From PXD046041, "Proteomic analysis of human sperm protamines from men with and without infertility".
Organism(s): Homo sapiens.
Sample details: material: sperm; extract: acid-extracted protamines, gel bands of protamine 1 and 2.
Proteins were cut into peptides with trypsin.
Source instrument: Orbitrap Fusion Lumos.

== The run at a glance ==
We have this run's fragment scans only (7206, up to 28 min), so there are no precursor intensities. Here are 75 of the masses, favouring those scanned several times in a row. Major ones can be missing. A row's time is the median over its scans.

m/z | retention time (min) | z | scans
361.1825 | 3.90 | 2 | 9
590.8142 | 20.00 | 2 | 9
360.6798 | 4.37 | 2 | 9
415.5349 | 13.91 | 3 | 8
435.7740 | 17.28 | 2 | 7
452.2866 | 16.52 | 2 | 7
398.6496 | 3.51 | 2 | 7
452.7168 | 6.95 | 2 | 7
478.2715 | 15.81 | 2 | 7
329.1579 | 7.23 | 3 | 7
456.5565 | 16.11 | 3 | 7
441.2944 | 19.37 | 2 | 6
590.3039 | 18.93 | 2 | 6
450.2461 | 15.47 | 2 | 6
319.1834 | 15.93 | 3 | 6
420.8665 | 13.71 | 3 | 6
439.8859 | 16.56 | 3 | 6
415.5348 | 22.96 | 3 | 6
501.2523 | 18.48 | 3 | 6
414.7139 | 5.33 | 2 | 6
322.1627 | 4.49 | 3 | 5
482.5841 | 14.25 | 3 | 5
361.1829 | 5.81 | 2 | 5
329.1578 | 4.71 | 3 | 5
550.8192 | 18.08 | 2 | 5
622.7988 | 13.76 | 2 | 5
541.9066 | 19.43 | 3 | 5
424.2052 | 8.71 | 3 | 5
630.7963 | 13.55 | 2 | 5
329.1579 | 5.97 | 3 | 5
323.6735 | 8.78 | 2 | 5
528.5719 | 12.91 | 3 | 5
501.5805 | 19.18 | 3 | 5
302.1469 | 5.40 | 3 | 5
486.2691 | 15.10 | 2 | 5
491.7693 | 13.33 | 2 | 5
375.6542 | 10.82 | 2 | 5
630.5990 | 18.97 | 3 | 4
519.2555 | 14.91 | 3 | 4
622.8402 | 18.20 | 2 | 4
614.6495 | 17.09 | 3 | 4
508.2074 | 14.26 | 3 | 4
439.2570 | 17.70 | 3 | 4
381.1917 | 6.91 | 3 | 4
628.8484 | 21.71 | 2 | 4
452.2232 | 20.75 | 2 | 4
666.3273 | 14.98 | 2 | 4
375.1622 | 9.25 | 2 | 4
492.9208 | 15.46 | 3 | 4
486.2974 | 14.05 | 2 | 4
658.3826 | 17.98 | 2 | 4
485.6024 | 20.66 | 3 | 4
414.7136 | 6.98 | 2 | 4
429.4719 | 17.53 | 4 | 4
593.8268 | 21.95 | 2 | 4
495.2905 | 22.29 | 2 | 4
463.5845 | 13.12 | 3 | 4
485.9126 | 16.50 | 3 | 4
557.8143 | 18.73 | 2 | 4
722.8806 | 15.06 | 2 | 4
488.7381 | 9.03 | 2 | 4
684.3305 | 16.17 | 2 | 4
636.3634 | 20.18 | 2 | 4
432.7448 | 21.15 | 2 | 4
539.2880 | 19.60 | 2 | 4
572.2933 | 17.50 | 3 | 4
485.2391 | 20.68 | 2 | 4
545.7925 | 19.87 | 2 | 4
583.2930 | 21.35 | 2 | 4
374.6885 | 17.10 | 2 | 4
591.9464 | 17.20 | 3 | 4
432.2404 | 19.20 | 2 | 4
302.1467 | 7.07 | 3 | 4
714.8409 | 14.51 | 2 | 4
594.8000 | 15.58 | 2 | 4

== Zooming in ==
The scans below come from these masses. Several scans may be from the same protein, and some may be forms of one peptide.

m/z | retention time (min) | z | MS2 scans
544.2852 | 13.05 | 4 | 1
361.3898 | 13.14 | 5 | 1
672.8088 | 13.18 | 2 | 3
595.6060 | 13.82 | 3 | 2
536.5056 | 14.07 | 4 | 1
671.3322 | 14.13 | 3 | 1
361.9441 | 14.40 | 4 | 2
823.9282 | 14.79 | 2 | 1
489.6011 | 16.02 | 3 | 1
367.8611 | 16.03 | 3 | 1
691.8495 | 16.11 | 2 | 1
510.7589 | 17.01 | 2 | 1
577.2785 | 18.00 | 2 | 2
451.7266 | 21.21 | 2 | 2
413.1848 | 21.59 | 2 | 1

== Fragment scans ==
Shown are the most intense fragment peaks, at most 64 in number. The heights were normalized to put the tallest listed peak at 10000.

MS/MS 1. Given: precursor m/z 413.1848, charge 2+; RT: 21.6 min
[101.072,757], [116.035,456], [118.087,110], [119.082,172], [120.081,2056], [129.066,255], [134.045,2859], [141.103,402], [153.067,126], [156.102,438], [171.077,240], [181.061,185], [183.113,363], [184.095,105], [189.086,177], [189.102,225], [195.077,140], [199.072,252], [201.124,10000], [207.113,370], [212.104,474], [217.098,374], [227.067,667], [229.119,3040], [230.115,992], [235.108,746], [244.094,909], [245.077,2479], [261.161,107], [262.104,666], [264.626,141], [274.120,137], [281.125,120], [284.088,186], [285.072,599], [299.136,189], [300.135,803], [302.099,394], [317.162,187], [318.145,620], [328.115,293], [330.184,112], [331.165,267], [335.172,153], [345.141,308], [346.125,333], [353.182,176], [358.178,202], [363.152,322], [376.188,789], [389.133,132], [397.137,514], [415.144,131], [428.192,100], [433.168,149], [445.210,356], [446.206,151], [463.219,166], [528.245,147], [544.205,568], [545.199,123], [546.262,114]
Shortlist:
1. DIFSTQD (confidence 0.95)
Protein: Semenogelin-1 (SEMG1, P04279)
Fragment annotation: a2 at 201.124; b2 at 229.119; y1 at 134.045; y2-NH3 at 245.077; immonium F at 120.081; int. TQ at 230.115; y2-H2O at 244.094; b3 at 376.188; immonium Q at 101.072; int. FS at 235.108; y2 at 262.104; int. TQ-H2O at 212.104; y1-H2O at 116.035; int. FS-H2O at 217.098; int. FS-CO at 207.113; b4-H2O at 445.210; y3-NH3 at 346.125; y3 at 363.152; y3-H2O at 345.141; int. ST-H2O at 171.077; b3-H2O at 358.178; int. ST at 189.086; b4 at 463.219; b5-H2O at 546.262; int. IF at 261.161

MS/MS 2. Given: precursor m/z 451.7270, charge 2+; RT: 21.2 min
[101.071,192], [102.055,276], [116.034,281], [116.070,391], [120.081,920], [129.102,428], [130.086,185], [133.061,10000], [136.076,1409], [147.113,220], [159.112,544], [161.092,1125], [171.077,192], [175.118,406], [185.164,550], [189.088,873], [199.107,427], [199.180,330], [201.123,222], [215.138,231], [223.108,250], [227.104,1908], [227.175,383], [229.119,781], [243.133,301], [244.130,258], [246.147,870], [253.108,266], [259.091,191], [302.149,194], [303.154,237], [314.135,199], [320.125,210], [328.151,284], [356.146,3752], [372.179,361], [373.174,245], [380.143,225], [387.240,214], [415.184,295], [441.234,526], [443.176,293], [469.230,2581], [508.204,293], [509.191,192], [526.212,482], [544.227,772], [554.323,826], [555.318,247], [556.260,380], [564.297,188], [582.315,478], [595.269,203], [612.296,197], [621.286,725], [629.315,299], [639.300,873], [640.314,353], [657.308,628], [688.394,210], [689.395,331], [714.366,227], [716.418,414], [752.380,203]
Shortlist:
1. TSPEELLN (confidence 0.98)
Protein: Sperm protein associated with the nucleus on the X chromosome B1 (SPANXB1, Q9NS25) (or a close relative)
Fragment annotation: y1 at 133.061; int. PEE at 356.146; int. PEEL at 469.230; int. PE at 227.104; a2 at 161.092; b2 at 189.088; b6-H2O at 639.300; y2 at 246.147; y2-NH3 at 229.119; b5 at 544.227; b6 at 657.308; b5-H2O at 526.212; int. PEELL at 582.315; int. PE-CO at 199.107; int. LL at 227.175; int. EEL at 372.179; int. LL-CO at 199.180; int. EL at 243.133; a6 at 629.315; b4 at 415.184; int. SPEE at 443.176; y1-NH3 at 116.034; immonium E at 102.055; int. EL-CO at 215.138; y6 at 714.366; b7-H2O at 752.380; int. SPE at 314.135; b2-H2O at 171.077; int. EE at 259.091

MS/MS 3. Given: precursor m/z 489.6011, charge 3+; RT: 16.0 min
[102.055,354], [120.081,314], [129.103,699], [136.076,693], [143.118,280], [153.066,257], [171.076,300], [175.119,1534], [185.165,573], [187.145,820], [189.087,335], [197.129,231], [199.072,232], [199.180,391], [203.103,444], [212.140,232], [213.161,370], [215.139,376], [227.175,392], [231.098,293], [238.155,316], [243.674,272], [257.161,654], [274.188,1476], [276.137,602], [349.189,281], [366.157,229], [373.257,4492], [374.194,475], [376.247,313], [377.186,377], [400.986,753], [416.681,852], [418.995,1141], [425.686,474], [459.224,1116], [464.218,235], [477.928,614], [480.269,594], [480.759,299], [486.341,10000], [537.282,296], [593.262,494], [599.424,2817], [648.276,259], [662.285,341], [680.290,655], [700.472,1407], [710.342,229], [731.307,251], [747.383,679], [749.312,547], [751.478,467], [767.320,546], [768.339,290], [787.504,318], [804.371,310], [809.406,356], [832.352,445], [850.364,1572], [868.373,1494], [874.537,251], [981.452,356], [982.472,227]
Shortlist:
1. M[Oxidation]KTSESSTILVVR (confidence 0.98)
Protein: Sperm protein associated with the nucleus on the X chromosome B1 (SPANXB1, Q9NS25) (or a close relative)
Fragment annotation: y4 at 486.341; y3 at 373.257; y5 at 599.424; b8-H2O at 850.364; y1 at 175.119; b8 at 868.373; y2 at 274.188; y6 at 700.472; int. TI-CO at 187.145; b6 at 680.290; y2-NH3 at 257.161; b2 at 276.137; int. LV-CO at 185.165; b7-H2O at 749.312; b7 at 767.320; b5 at 593.262; b8-H2O++ at 425.686; int. IL at 227.175; int. IL-CO at 199.180; b3 at 377.186; int. TI at 215.139; int. LV at 213.161; b9 at 981.452; immonium E at 102.055; b6-H2O at 662.285; int. TS at 189.087; y7 at 787.504; b8-CH4SO at 804.371; int. TS-H2O at 171.076; a3 at 349.189; y4++ at 243.674; y8 at 874.537; b4 at 464.218; b2-CH4SO at 212.140; int. TI-H2O at 197.129

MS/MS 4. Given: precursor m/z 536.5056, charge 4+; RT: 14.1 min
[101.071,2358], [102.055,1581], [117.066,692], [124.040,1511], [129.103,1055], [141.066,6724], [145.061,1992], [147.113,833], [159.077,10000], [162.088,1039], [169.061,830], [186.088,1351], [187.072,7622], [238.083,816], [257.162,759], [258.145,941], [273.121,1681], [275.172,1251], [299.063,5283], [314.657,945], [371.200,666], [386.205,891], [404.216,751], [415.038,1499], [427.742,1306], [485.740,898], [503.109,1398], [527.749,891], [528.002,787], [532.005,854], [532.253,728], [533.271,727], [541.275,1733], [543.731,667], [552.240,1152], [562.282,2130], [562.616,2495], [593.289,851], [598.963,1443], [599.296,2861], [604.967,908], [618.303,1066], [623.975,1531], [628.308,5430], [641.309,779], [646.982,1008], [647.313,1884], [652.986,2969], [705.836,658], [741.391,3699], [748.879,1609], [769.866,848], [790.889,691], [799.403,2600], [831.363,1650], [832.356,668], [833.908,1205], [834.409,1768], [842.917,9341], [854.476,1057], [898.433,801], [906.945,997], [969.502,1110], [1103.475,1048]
Shortlist:
1. GESGQSTNREQDLLSHEQK (confidence 0.99)
Protein: Semenogelin-1 (SEMG1, P04279)
Fragment annotation: a2 at 159.077; y14++ at 842.917; b2 at 187.072; y5 at 628.308; y6 at 741.391; y17+++ at 652.986; y13++ at 799.403; y14+++ isotope at 562.616; immonium Q at 101.071; y14+++ at 562.282; int. SG at 145.061; y14-NH3++ at 834.409; y4 at 541.275; int. SGQ at 273.121; y12++ at 748.879; immonium E at 102.055; y16+++ at 623.975; int. GQ at 186.088; y7++ at 427.742; y2 at 275.172; y14-H2O++ at 833.908; y8 at 969.502; y7 at 854.476; y1-H2O at 129.103; y15++ at 906.945; y5++ at 314.657; y2-NH3 at 258.145; y15+++ at 604.967; y3-H2O at 386.205; prec-H2O++++ at 532.005; y1 at 147.113; b2-H2O at 169.061; y15-NH3++ at 898.433; y2-H2O at 257.162; y3 at 404.216; prec-NH3++++ at 532.253; y13+++ at 533.271; int. SG-CO at 117.066; y13-NH3++ at 790.889; y6++ at 371.200

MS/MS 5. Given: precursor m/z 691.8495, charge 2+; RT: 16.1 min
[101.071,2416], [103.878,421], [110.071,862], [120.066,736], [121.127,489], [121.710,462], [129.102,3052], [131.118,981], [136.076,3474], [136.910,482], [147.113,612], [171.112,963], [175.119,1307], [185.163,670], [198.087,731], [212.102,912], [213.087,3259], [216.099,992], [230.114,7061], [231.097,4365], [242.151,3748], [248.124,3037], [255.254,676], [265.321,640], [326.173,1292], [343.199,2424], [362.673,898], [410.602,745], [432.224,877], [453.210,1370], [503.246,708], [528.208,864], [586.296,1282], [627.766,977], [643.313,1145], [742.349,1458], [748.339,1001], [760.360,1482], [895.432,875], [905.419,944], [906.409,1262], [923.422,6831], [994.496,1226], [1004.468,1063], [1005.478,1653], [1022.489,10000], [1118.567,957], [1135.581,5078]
Shortlist:
1. KQGGSQSSYVLQT (confidence 0.99)
Protein: Semenogelin-1 (SEMG1, P04279)
Fragment annotation: b10 at 1022.489; y2-H2O at 230.114; b9 at 923.422; b11 at 1135.581; y2-NH3 at 231.097; int. LQ at 242.151; immonium Y at 136.076; y2 at 248.124; y3-H2O at 343.199; immonium Q at 101.071; b8 at 760.360; b8-H2O at 742.349; b9-H2O++ at 453.210; b6 at 586.296; y9-H2O at 994.496; int. SQ at 216.099; b9-H2O at 905.419; a9 at 895.432; y1 at 120.066; int. SQ-H2O at 198.087

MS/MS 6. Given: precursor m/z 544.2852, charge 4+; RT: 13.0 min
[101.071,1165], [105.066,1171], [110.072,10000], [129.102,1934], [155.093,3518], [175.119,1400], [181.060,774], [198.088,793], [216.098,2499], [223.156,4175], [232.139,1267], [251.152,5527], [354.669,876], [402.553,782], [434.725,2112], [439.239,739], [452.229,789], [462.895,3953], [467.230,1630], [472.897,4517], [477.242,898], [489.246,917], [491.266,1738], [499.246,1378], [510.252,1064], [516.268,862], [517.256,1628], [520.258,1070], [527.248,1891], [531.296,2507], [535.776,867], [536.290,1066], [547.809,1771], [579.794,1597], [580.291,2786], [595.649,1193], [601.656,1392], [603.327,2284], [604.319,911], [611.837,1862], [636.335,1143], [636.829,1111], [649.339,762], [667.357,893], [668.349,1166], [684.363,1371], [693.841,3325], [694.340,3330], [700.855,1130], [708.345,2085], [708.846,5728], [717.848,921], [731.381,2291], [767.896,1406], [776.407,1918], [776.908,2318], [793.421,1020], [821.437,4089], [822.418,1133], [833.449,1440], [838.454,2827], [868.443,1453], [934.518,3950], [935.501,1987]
Shortlist:
1. SQ[Deamidated]RHLGGSQQLLHNKQEGR (confidence 0.45)
2. SQRHLGGSQ[Deamidated]QLLHNKQEGR (confidence 0.25)
3. SQR[Deamidated]HLGGSQQLLHNKQEGR (confidence 0.15)
The peaks do not settle the modification site.
Protein: Semenogelin-1 (SEMG1, P04279)
Fragment annotation (first sequence): immonium H at 110.072; y14++ isotope at 776.908; y6 at 731.381; y10-NH3++ at 603.327; y7++ at 434.725; y14++ at 776.407; y10++ at 611.837; y9++ at 547.809; y8++ at 491.266; y7 at 868.443; y14-NH3++ at 767.896; y1 at 175.119; y2 at 232.139; immonium Q at 101.071; y4 at 489.246; y11-NH3++ at 667.357

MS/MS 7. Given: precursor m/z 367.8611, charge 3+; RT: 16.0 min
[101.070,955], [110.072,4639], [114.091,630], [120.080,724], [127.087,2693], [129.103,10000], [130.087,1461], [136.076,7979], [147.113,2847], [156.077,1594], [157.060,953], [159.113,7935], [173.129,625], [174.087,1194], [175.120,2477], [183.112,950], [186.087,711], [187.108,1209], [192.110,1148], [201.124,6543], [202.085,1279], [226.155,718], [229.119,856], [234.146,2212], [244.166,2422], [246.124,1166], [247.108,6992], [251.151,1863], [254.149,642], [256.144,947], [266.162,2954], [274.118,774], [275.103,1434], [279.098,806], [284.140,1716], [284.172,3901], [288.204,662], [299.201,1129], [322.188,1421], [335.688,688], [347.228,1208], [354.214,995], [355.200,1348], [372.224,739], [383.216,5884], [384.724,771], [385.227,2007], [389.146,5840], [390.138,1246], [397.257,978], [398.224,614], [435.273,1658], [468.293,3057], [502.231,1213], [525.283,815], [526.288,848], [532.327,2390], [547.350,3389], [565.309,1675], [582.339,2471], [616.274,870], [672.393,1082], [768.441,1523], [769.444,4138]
Shortlist:
1. QYDLNALHK (confidence 0.99)
Protein: Semenogelin-1 (SEMG1, P04279) (or a close relative)
Fragment annotation: y1-H2O at 129.103; immonium Y at 136.076; b3-H2O at 389.146; immonium H at 110.072; y2 at 284.172; y4 at 468.293; y2-H2O at 266.162; y1 at 147.113; y5 at 582.339; y5-NH3 at 565.309; y1-NH3 at 130.087; b2-NH3 at 275.103; int. ALH at 322.188; b4-H2O at 502.231; y3 at 397.257; a1 at 101.070; b5-H2O at 616.274; b2-H2O at 274.118

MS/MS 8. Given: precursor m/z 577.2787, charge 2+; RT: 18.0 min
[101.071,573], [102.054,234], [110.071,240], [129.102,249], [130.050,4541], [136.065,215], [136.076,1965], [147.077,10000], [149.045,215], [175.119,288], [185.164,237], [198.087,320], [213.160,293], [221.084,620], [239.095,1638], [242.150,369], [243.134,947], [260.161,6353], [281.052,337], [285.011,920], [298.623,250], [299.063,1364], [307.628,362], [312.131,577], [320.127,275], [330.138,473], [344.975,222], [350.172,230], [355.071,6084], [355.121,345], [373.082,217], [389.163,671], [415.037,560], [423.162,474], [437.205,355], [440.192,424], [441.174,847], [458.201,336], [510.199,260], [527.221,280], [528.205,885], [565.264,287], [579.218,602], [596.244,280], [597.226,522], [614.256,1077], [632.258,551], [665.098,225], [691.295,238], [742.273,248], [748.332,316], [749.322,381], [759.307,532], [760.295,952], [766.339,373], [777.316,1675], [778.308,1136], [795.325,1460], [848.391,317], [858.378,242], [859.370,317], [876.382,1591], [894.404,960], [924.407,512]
Shortlist:
1. QGGSQSSYVLQ (confidence 0.99)
Protein: Semenogelin-1 (SEMG1, P04279) (or a close relative)
Fragment annotation: y1 at 147.077; y2 at 260.161; y1-NH3 at 130.050; immonium Y at 136.076; b8-H2O at 777.316; b9-H2O at 876.382; b8 at 795.325; b8-NH3 at 778.308; b7-H2O at 614.256; b9 at 894.404; y2-NH3 at 243.134; b6-NH3 at 528.205; b5-NH3 at 441.174; b4-H2O at 312.131; a1 at 101.071; b7 at 632.258; b4 at 330.138; b5-H2O at 440.192; y2-H2O at 242.150; int. SSYV at 437.205; b5 at 458.201; int. VL at 213.160; b6-H2O at 527.221; int. VL-CO at 185.164; int. SYV at 350.172

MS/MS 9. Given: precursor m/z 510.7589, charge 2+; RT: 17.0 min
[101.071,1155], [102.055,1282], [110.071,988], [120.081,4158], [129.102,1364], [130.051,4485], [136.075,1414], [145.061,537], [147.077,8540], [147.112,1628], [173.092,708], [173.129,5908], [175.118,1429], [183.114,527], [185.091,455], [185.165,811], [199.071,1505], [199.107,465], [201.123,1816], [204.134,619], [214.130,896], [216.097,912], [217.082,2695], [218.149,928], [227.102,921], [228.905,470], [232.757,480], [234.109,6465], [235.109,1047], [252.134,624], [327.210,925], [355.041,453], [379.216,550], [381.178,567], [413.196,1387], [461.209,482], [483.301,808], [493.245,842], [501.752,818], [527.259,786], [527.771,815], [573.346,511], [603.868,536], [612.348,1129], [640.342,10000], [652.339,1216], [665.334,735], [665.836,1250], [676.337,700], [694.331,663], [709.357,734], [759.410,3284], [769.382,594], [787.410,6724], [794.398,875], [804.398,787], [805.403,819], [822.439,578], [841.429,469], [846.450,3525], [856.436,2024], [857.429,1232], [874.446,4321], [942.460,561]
Shortlist:
1. GRLPSEFSQ (confidence 0.99)
Protein: Semenogelin-1 (SEMG1, P04279)
Fragment annotation: b6 at 640.342; y1 at 147.077; b7 at 787.410; y2 at 234.109; y1-NH3 at 130.051; b8 at 874.446; immonium F at 120.081; a8 at 846.450; y2-NH3 at 217.082; b8-H2O at 856.436; immonium E at 102.055; immonium Q at 101.071; a6 at 612.348; int. FS at 235.109; y2-H2O at 216.097; b2 at 214.130; prec-H2O++ at 501.752; y3 at 381.178; int. PS at 185.091

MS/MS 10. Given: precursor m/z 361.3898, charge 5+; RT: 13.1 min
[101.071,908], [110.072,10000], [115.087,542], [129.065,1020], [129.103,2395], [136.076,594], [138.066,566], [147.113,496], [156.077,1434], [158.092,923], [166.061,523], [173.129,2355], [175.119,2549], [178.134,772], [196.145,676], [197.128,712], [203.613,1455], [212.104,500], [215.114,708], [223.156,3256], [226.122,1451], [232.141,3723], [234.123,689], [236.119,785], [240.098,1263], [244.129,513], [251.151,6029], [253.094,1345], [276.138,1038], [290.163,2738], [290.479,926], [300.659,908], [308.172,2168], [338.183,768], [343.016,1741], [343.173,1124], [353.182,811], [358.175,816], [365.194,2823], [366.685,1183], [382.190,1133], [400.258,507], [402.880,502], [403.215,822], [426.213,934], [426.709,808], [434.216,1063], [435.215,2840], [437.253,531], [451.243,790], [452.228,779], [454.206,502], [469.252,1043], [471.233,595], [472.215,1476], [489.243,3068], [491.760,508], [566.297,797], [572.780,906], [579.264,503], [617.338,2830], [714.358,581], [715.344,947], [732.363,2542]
Shortlist:
1. HLGGSQQLLHN[Deamidated]KQEGR (confidence 0.99)
Protein: Semenogelin-1 (SEMG1, P04279)
Fragment annotation: immonium H at 110.072; b2 at 251.151; y2 at 232.141; a2 at 223.156; y4 at 489.243; y7++ at 435.215; y5 at 617.338; b4 at 365.194; b3-H2O at 290.163; y1 at 175.119; y6 at 732.363; b3 at 308.172; y4-NH3 at 472.215; int. HN[Deamidated] at 253.094; y6++ at 366.685; y3-H2O at 343.173; b5-H2O at 434.216; y6-NH3 at 715.344; y7-H2O++ at 426.213; y7+++ at 290.479; y1-NH3 at 158.092; immonium Q at 101.071; y5-NH3++ at 300.659; y6-NH3++ at 358.175; y11+++ at 451.243; y4-H2O++ at 236.119; b5 at 452.228; y2-NH3 at 215.114; y4-H2O at 471.233; y6-H2O at 714.358; int. N[Deamidated]K at 244.129; y8++ at 491.760

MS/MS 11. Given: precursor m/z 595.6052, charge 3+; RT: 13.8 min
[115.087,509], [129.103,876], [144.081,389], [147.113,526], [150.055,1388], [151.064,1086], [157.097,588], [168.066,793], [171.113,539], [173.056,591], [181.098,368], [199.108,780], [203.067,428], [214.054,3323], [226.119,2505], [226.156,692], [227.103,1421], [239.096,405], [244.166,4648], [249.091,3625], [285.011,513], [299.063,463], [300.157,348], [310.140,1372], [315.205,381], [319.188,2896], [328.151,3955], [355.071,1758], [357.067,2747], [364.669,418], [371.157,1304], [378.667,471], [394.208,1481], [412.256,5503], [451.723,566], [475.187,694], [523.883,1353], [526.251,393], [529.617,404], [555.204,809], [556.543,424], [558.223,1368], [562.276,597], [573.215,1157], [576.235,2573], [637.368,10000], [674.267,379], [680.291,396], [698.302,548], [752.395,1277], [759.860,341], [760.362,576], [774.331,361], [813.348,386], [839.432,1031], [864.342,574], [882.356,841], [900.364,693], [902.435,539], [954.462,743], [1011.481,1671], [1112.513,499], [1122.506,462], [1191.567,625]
Shortlist:
1. TM[Oxidation]PETPTGDSDPQPAPK (confidence 0.99)
Protein: Sperm protein associated with the nucleus on the X chromosome B1 (SPANXB1, Q9NS25)
Fragment annotation: y6 at 637.368; y4 at 412.256; y2 at 244.166; int. PET at 328.151; b2 at 249.091; y6++ at 319.188; b5 at 576.235; int. PQ at 226.119; y10 at 1011.481; int. PQPA at 394.208; int. PE at 227.103; int. PET-H2O at 310.140; b5-H2O at 558.223; int. PTGD at 371.157; y7 at 752.395; int. PTGDSD at 573.215; y8 at 839.432; y1-H2O at 129.103; int. TP at 199.108; y9 at 954.462; b4 at 475.187; y2-H2O at 226.156; y12-H2O at 1191.567; int. GD at 173.056; y15-H2O++ isotope at 760.362; int. TP-CO at 171.113; y1 at 147.113; int. DS at 203.067; int. PETPT at 526.251; b8-H2O at 813.348; y3 at 315.205; int. TP-H2O at 181.098; b7 at 774.331; int. TPT at 300.157; y15-H2O++ at 759.860

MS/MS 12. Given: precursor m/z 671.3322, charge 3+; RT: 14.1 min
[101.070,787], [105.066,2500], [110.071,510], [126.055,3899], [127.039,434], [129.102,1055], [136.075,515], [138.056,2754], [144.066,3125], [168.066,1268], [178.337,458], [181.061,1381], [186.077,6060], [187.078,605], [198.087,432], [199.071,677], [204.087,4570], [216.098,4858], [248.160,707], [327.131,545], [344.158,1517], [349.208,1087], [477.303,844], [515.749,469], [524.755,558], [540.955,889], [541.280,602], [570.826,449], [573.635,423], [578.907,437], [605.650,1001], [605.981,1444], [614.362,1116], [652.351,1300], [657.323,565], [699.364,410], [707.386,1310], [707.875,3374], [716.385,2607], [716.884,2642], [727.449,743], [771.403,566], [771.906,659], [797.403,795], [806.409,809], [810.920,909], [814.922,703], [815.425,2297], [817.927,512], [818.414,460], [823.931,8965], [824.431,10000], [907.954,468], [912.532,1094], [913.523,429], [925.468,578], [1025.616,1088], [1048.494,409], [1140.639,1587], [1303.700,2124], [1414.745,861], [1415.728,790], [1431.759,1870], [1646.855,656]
Shortlist:
1. SQQYDLNALHKTTK with O-linked sugar of composition HexNAc1Hex1 (+365.132 Da); the site is not settled (confidence 0.90)
Protein: Semenogelin-1 (SEMG1, P04279)
Fragment annotation: Y0++ isotope at 824.431; Y0++ at 823.931; HexNAc-H2O oxonium at 186.077; b2 at 216.098; HexNAc oxonium at 204.087; y12-NH3++ at 707.875; HexNAc fragment oxonium at 144.066; HexNAc fragment oxonium at 138.056; y12++ isotope at 716.884; y12++ at 716.385; y11 at 1303.700; y12 at 1431.759; y10 at 1140.639; b3 at 344.158; y12-H2O++ at 707.386; y11++ at 652.351; HexNAc-2H2O oxonium at 168.066; y5 at 614.362; y8 at 912.532; y9 at 1025.616; y3 at 349.208; y1-H2O at 129.102; y12-NH3 at 1414.745; y4 at 477.303; immonium Q at 101.070; y6 at 727.449; y2 at 248.160; b2-NH3 at 199.071; y13-NH3++ at 771.906; Y0 at 1646.855; HexNAc-H2O oxonium isotope at 187.078; Y1++ at 925.468; y13-H2O++ at 771.403; b3-NH3 at 327.131; immonium Y at 136.075; immonium H at 110.071; y10++ at 570.826; b2-H2O at 198.087

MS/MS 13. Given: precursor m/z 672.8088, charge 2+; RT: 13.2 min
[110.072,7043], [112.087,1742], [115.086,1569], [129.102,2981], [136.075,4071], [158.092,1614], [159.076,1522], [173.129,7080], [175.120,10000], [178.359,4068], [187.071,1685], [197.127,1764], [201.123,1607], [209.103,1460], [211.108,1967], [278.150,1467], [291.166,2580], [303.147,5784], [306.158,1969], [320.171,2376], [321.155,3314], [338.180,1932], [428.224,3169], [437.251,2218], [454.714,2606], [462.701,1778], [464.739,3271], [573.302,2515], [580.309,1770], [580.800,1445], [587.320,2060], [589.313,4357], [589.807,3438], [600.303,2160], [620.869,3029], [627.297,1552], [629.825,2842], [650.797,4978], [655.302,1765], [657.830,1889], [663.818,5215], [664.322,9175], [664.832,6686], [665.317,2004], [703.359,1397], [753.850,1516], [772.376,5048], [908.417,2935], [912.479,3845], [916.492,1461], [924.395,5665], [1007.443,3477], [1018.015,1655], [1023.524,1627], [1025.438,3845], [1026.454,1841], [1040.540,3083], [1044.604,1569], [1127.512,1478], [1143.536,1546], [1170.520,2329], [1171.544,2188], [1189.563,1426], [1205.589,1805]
Shortlist:
1. YRTPNC[Carbamidomethyl]SQYR (confidence 0.90)
Protein: Serine protease inhibitor Kazal-type 2 (SPINK2, P20155)
Fragment annotation: y1 at 175.120; b2-NH3 at 303.147; y7 at 924.395; immonium Y at 136.075; y8 at 1025.438; b8 at 1007.443; y2-NH3 at 321.155; b2 at 320.171; b9 at 1170.520; y2 at 338.180; y7++ at 462.701; immonium R-NH3 at 112.087; y1-NH3 at 158.092

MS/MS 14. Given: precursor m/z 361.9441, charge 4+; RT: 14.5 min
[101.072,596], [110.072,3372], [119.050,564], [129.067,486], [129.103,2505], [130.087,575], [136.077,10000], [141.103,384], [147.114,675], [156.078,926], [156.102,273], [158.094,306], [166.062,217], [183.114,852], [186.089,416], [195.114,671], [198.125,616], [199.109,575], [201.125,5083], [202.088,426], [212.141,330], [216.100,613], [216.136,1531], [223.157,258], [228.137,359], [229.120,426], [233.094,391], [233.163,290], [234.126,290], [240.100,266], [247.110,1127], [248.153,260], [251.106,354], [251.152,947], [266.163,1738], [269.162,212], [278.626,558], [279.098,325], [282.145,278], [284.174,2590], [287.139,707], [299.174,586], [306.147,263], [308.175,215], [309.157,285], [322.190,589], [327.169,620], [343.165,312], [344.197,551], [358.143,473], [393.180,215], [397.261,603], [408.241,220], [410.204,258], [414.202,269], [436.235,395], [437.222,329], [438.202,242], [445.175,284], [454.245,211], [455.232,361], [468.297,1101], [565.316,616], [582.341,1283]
Relative to scan 7, this peptide measures about 343.19 Da heavier. Shared peaks include scan 7's y1, y2, y3, y4 and y5.
Shortlist:
1. KSQQYDLNALHK (confidence 0.99)
Protein: Semenogelin-1 (SEMG1, P04279) (or a close relative)
Fragment annotation: immonium Y at 136.077; int. DL-CO at 201.125; immonium H at 110.072; y2 at 284.174; y1-H2O at 129.103; y2-H2O at 266.163; b2 at 216.136; y5 at 582.341; y4 at 468.297; int. LH at 251.152; y1 at 147.114; b3-NH3 at 327.169; b2-H2O at 198.125; y5-NH3 at 565.316; int. SQ at 216.100; y3 at 397.261; immonium Q at 101.072; int. ALH at 322.190; int. LNA at 299.174; y1-NH3 at 130.087; b2-NH3 at 199.109; b3 at 344.197; int. DL at 229.120; int. NA at 186.089; int. NALH at 436.235; b4-NH3 at 455.232; int. LN at 228.137; int. YD-CO at 251.106; int. YD at 279.098; int. DLN at 343.165; int. NA-CO at 158.094; b5-H2O++ at 309.157; int. DLNA at 414.202; int. LH-CO at 223.157; b4-H2O at 454.245

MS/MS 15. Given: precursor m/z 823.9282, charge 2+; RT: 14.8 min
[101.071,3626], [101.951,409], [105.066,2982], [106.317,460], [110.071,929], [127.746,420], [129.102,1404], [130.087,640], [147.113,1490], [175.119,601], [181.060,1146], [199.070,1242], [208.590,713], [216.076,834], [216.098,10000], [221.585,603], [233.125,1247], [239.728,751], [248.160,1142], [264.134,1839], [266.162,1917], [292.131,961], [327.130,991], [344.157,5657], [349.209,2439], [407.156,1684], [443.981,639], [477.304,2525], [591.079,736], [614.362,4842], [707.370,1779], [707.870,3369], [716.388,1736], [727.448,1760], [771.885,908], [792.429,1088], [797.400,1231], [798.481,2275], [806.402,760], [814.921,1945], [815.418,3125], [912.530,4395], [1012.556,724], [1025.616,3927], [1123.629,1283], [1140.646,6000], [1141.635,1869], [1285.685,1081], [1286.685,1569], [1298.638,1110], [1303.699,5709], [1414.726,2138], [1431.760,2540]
Shortlist:
1. SQQYDLNALHKTTK (confidence 0.99)
Protein: Semenogelin-1 (SEMG1, P04279)
Fragment annotation: b2 at 216.098; y10 at 1140.646; y11 at 1303.699; b3 at 344.157; y5 at 614.362; y8 at 912.530; y9 at 1025.616; immonium Q at 101.071; y12-NH3++ at 707.870; prec-NH3++ at 815.418; y12 at 1431.760; y4 at 477.304; y3 at 349.209; y7 at 798.481; y12-NH3 at 1414.726; prec-H2O++ at 814.921; int. HK at 266.162; int. QY-CO at 264.134; y12-H2O++ at 707.370; y6 at 727.448; y12++ at 716.388; int. QYD at 407.156; y11-NH3 at 1286.685; y1 at 147.113; y1-H2O at 129.102; y10-NH3 at 1123.629; b2-NH3 at 199.070; y2 at 248.160; b11 at 1298.638; y11-H2O at 1285.685; b3-NH3 at 327.130; int. QY at 292.131; immonium H at 110.071; y1-NH3 at 130.087

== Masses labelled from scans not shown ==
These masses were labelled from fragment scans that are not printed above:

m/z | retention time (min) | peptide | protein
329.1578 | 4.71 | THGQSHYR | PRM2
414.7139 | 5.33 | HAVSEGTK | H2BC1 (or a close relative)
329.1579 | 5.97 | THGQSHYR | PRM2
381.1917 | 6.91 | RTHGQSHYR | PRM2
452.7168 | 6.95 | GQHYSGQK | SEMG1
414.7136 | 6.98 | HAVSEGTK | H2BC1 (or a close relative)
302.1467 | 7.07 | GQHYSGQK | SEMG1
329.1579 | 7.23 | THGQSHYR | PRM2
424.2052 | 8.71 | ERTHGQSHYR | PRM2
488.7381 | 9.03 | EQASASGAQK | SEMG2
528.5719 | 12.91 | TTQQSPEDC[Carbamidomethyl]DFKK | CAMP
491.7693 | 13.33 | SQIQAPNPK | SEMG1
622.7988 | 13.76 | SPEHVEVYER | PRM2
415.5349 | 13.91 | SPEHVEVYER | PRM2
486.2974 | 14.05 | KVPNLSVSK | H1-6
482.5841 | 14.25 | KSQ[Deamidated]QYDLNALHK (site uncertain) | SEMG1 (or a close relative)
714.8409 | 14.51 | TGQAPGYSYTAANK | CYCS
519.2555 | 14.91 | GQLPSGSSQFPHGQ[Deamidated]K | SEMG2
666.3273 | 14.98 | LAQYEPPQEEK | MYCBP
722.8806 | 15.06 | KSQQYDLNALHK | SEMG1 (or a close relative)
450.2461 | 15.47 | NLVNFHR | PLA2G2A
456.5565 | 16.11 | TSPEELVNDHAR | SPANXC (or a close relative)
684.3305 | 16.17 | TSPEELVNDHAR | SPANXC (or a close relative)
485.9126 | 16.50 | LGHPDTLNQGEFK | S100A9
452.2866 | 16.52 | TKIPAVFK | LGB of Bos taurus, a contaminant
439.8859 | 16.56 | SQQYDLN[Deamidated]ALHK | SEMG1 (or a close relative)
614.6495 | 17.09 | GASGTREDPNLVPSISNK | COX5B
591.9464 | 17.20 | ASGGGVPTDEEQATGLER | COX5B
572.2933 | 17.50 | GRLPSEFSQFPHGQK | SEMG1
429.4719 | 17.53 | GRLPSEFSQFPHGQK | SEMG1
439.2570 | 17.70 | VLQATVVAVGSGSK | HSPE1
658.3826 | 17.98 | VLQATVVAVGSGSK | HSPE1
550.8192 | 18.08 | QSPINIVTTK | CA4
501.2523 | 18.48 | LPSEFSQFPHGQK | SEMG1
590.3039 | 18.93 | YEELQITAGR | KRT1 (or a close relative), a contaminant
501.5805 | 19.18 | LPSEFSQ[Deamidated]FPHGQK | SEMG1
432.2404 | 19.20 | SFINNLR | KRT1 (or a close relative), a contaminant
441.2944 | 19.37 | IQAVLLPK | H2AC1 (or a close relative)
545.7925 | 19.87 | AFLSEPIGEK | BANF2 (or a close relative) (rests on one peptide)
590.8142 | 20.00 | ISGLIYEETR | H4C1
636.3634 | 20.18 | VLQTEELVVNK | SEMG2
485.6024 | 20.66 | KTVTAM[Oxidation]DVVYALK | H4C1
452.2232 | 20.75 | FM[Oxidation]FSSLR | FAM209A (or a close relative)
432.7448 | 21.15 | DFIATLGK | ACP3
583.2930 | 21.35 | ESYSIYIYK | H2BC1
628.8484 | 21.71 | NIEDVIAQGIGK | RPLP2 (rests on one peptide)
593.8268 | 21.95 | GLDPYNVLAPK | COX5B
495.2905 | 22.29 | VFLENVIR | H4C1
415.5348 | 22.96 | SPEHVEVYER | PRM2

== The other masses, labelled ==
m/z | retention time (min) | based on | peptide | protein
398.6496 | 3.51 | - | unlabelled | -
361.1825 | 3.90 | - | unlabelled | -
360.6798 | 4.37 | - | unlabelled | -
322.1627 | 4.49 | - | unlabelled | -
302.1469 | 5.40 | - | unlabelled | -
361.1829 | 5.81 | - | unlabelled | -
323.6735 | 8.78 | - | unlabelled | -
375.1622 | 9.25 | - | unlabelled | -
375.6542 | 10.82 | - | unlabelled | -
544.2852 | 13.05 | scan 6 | SQ[Deamidated]RHLGGSQQLLHNKQEGR (site uncertain) | SEMG1
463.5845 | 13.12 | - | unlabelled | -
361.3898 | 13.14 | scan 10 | HLGGSQQLLHN[Deamidated]KQEGR | SEMG1
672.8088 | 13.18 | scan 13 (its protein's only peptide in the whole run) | YRTPNC[Carbamidomethyl]SQYR | SPINK2 (rests on one peptide)
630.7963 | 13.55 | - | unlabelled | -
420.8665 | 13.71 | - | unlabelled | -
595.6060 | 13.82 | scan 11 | TM[Oxidation]PETPTGDSDPQPAPK | SPANXB1
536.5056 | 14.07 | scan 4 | GESGQSTNREQDLLSHEQK | SEMG1
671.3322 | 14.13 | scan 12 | SQQYDLNALHKTTK and O-linked sugar of composition HexNAc1Hex1 (+365.132 Da), position not fixed by the fragments | SEMG1
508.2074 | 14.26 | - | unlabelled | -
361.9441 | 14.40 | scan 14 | KSQQYDLNALHK | SEMG1 (or a close relative)
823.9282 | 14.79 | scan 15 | SQQYDLNALHKTTK | SEMG1
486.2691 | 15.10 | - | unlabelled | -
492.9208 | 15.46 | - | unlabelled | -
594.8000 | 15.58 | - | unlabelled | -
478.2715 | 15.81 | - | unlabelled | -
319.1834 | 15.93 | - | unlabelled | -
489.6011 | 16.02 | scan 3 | M[Oxidation]KTSESSTILVVR | SPANXB1 (or a close relative)
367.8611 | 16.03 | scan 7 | QYDLNALHK | SEMG1 (or a close relative)
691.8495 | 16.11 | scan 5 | KQGGSQSSYVLQT | SEMG1
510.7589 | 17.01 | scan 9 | GRLPSEFSQ | SEMG1
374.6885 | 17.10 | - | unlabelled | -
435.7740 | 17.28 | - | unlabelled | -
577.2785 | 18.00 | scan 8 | QGGSQSSYVLQ | SEMG1 (or a close relative)
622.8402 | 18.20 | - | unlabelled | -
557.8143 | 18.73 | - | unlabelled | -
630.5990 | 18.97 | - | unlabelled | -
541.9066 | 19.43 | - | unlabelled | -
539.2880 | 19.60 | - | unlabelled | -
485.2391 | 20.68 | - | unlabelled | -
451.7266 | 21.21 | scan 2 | TSPEELLN | SPANXB1 (or a close relative)
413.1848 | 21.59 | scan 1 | DIFSTQD | SEMG1

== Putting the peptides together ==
- Scans 1, 4, 5, 6, 7, 8, 9, 10, 12, 14 and 15: 10 peptides of Semenogelin-1 (SEMG1, P04279). These scans cover residues 30-38, 81-114, 186-198, 252-258 and 405-423 of its 462 residues. 3 of the peptides could also come from a close relative.
- Scans 2, 3 and 11: 3 peptides of Sperm protein associated with the nucleus on the X chromosome B1 (SPANXB1, Q9NS25). These scans cover residues 30-46, 48-60 and 68-75 of its 103 residues. 2 of the peptides could also come from a close relative.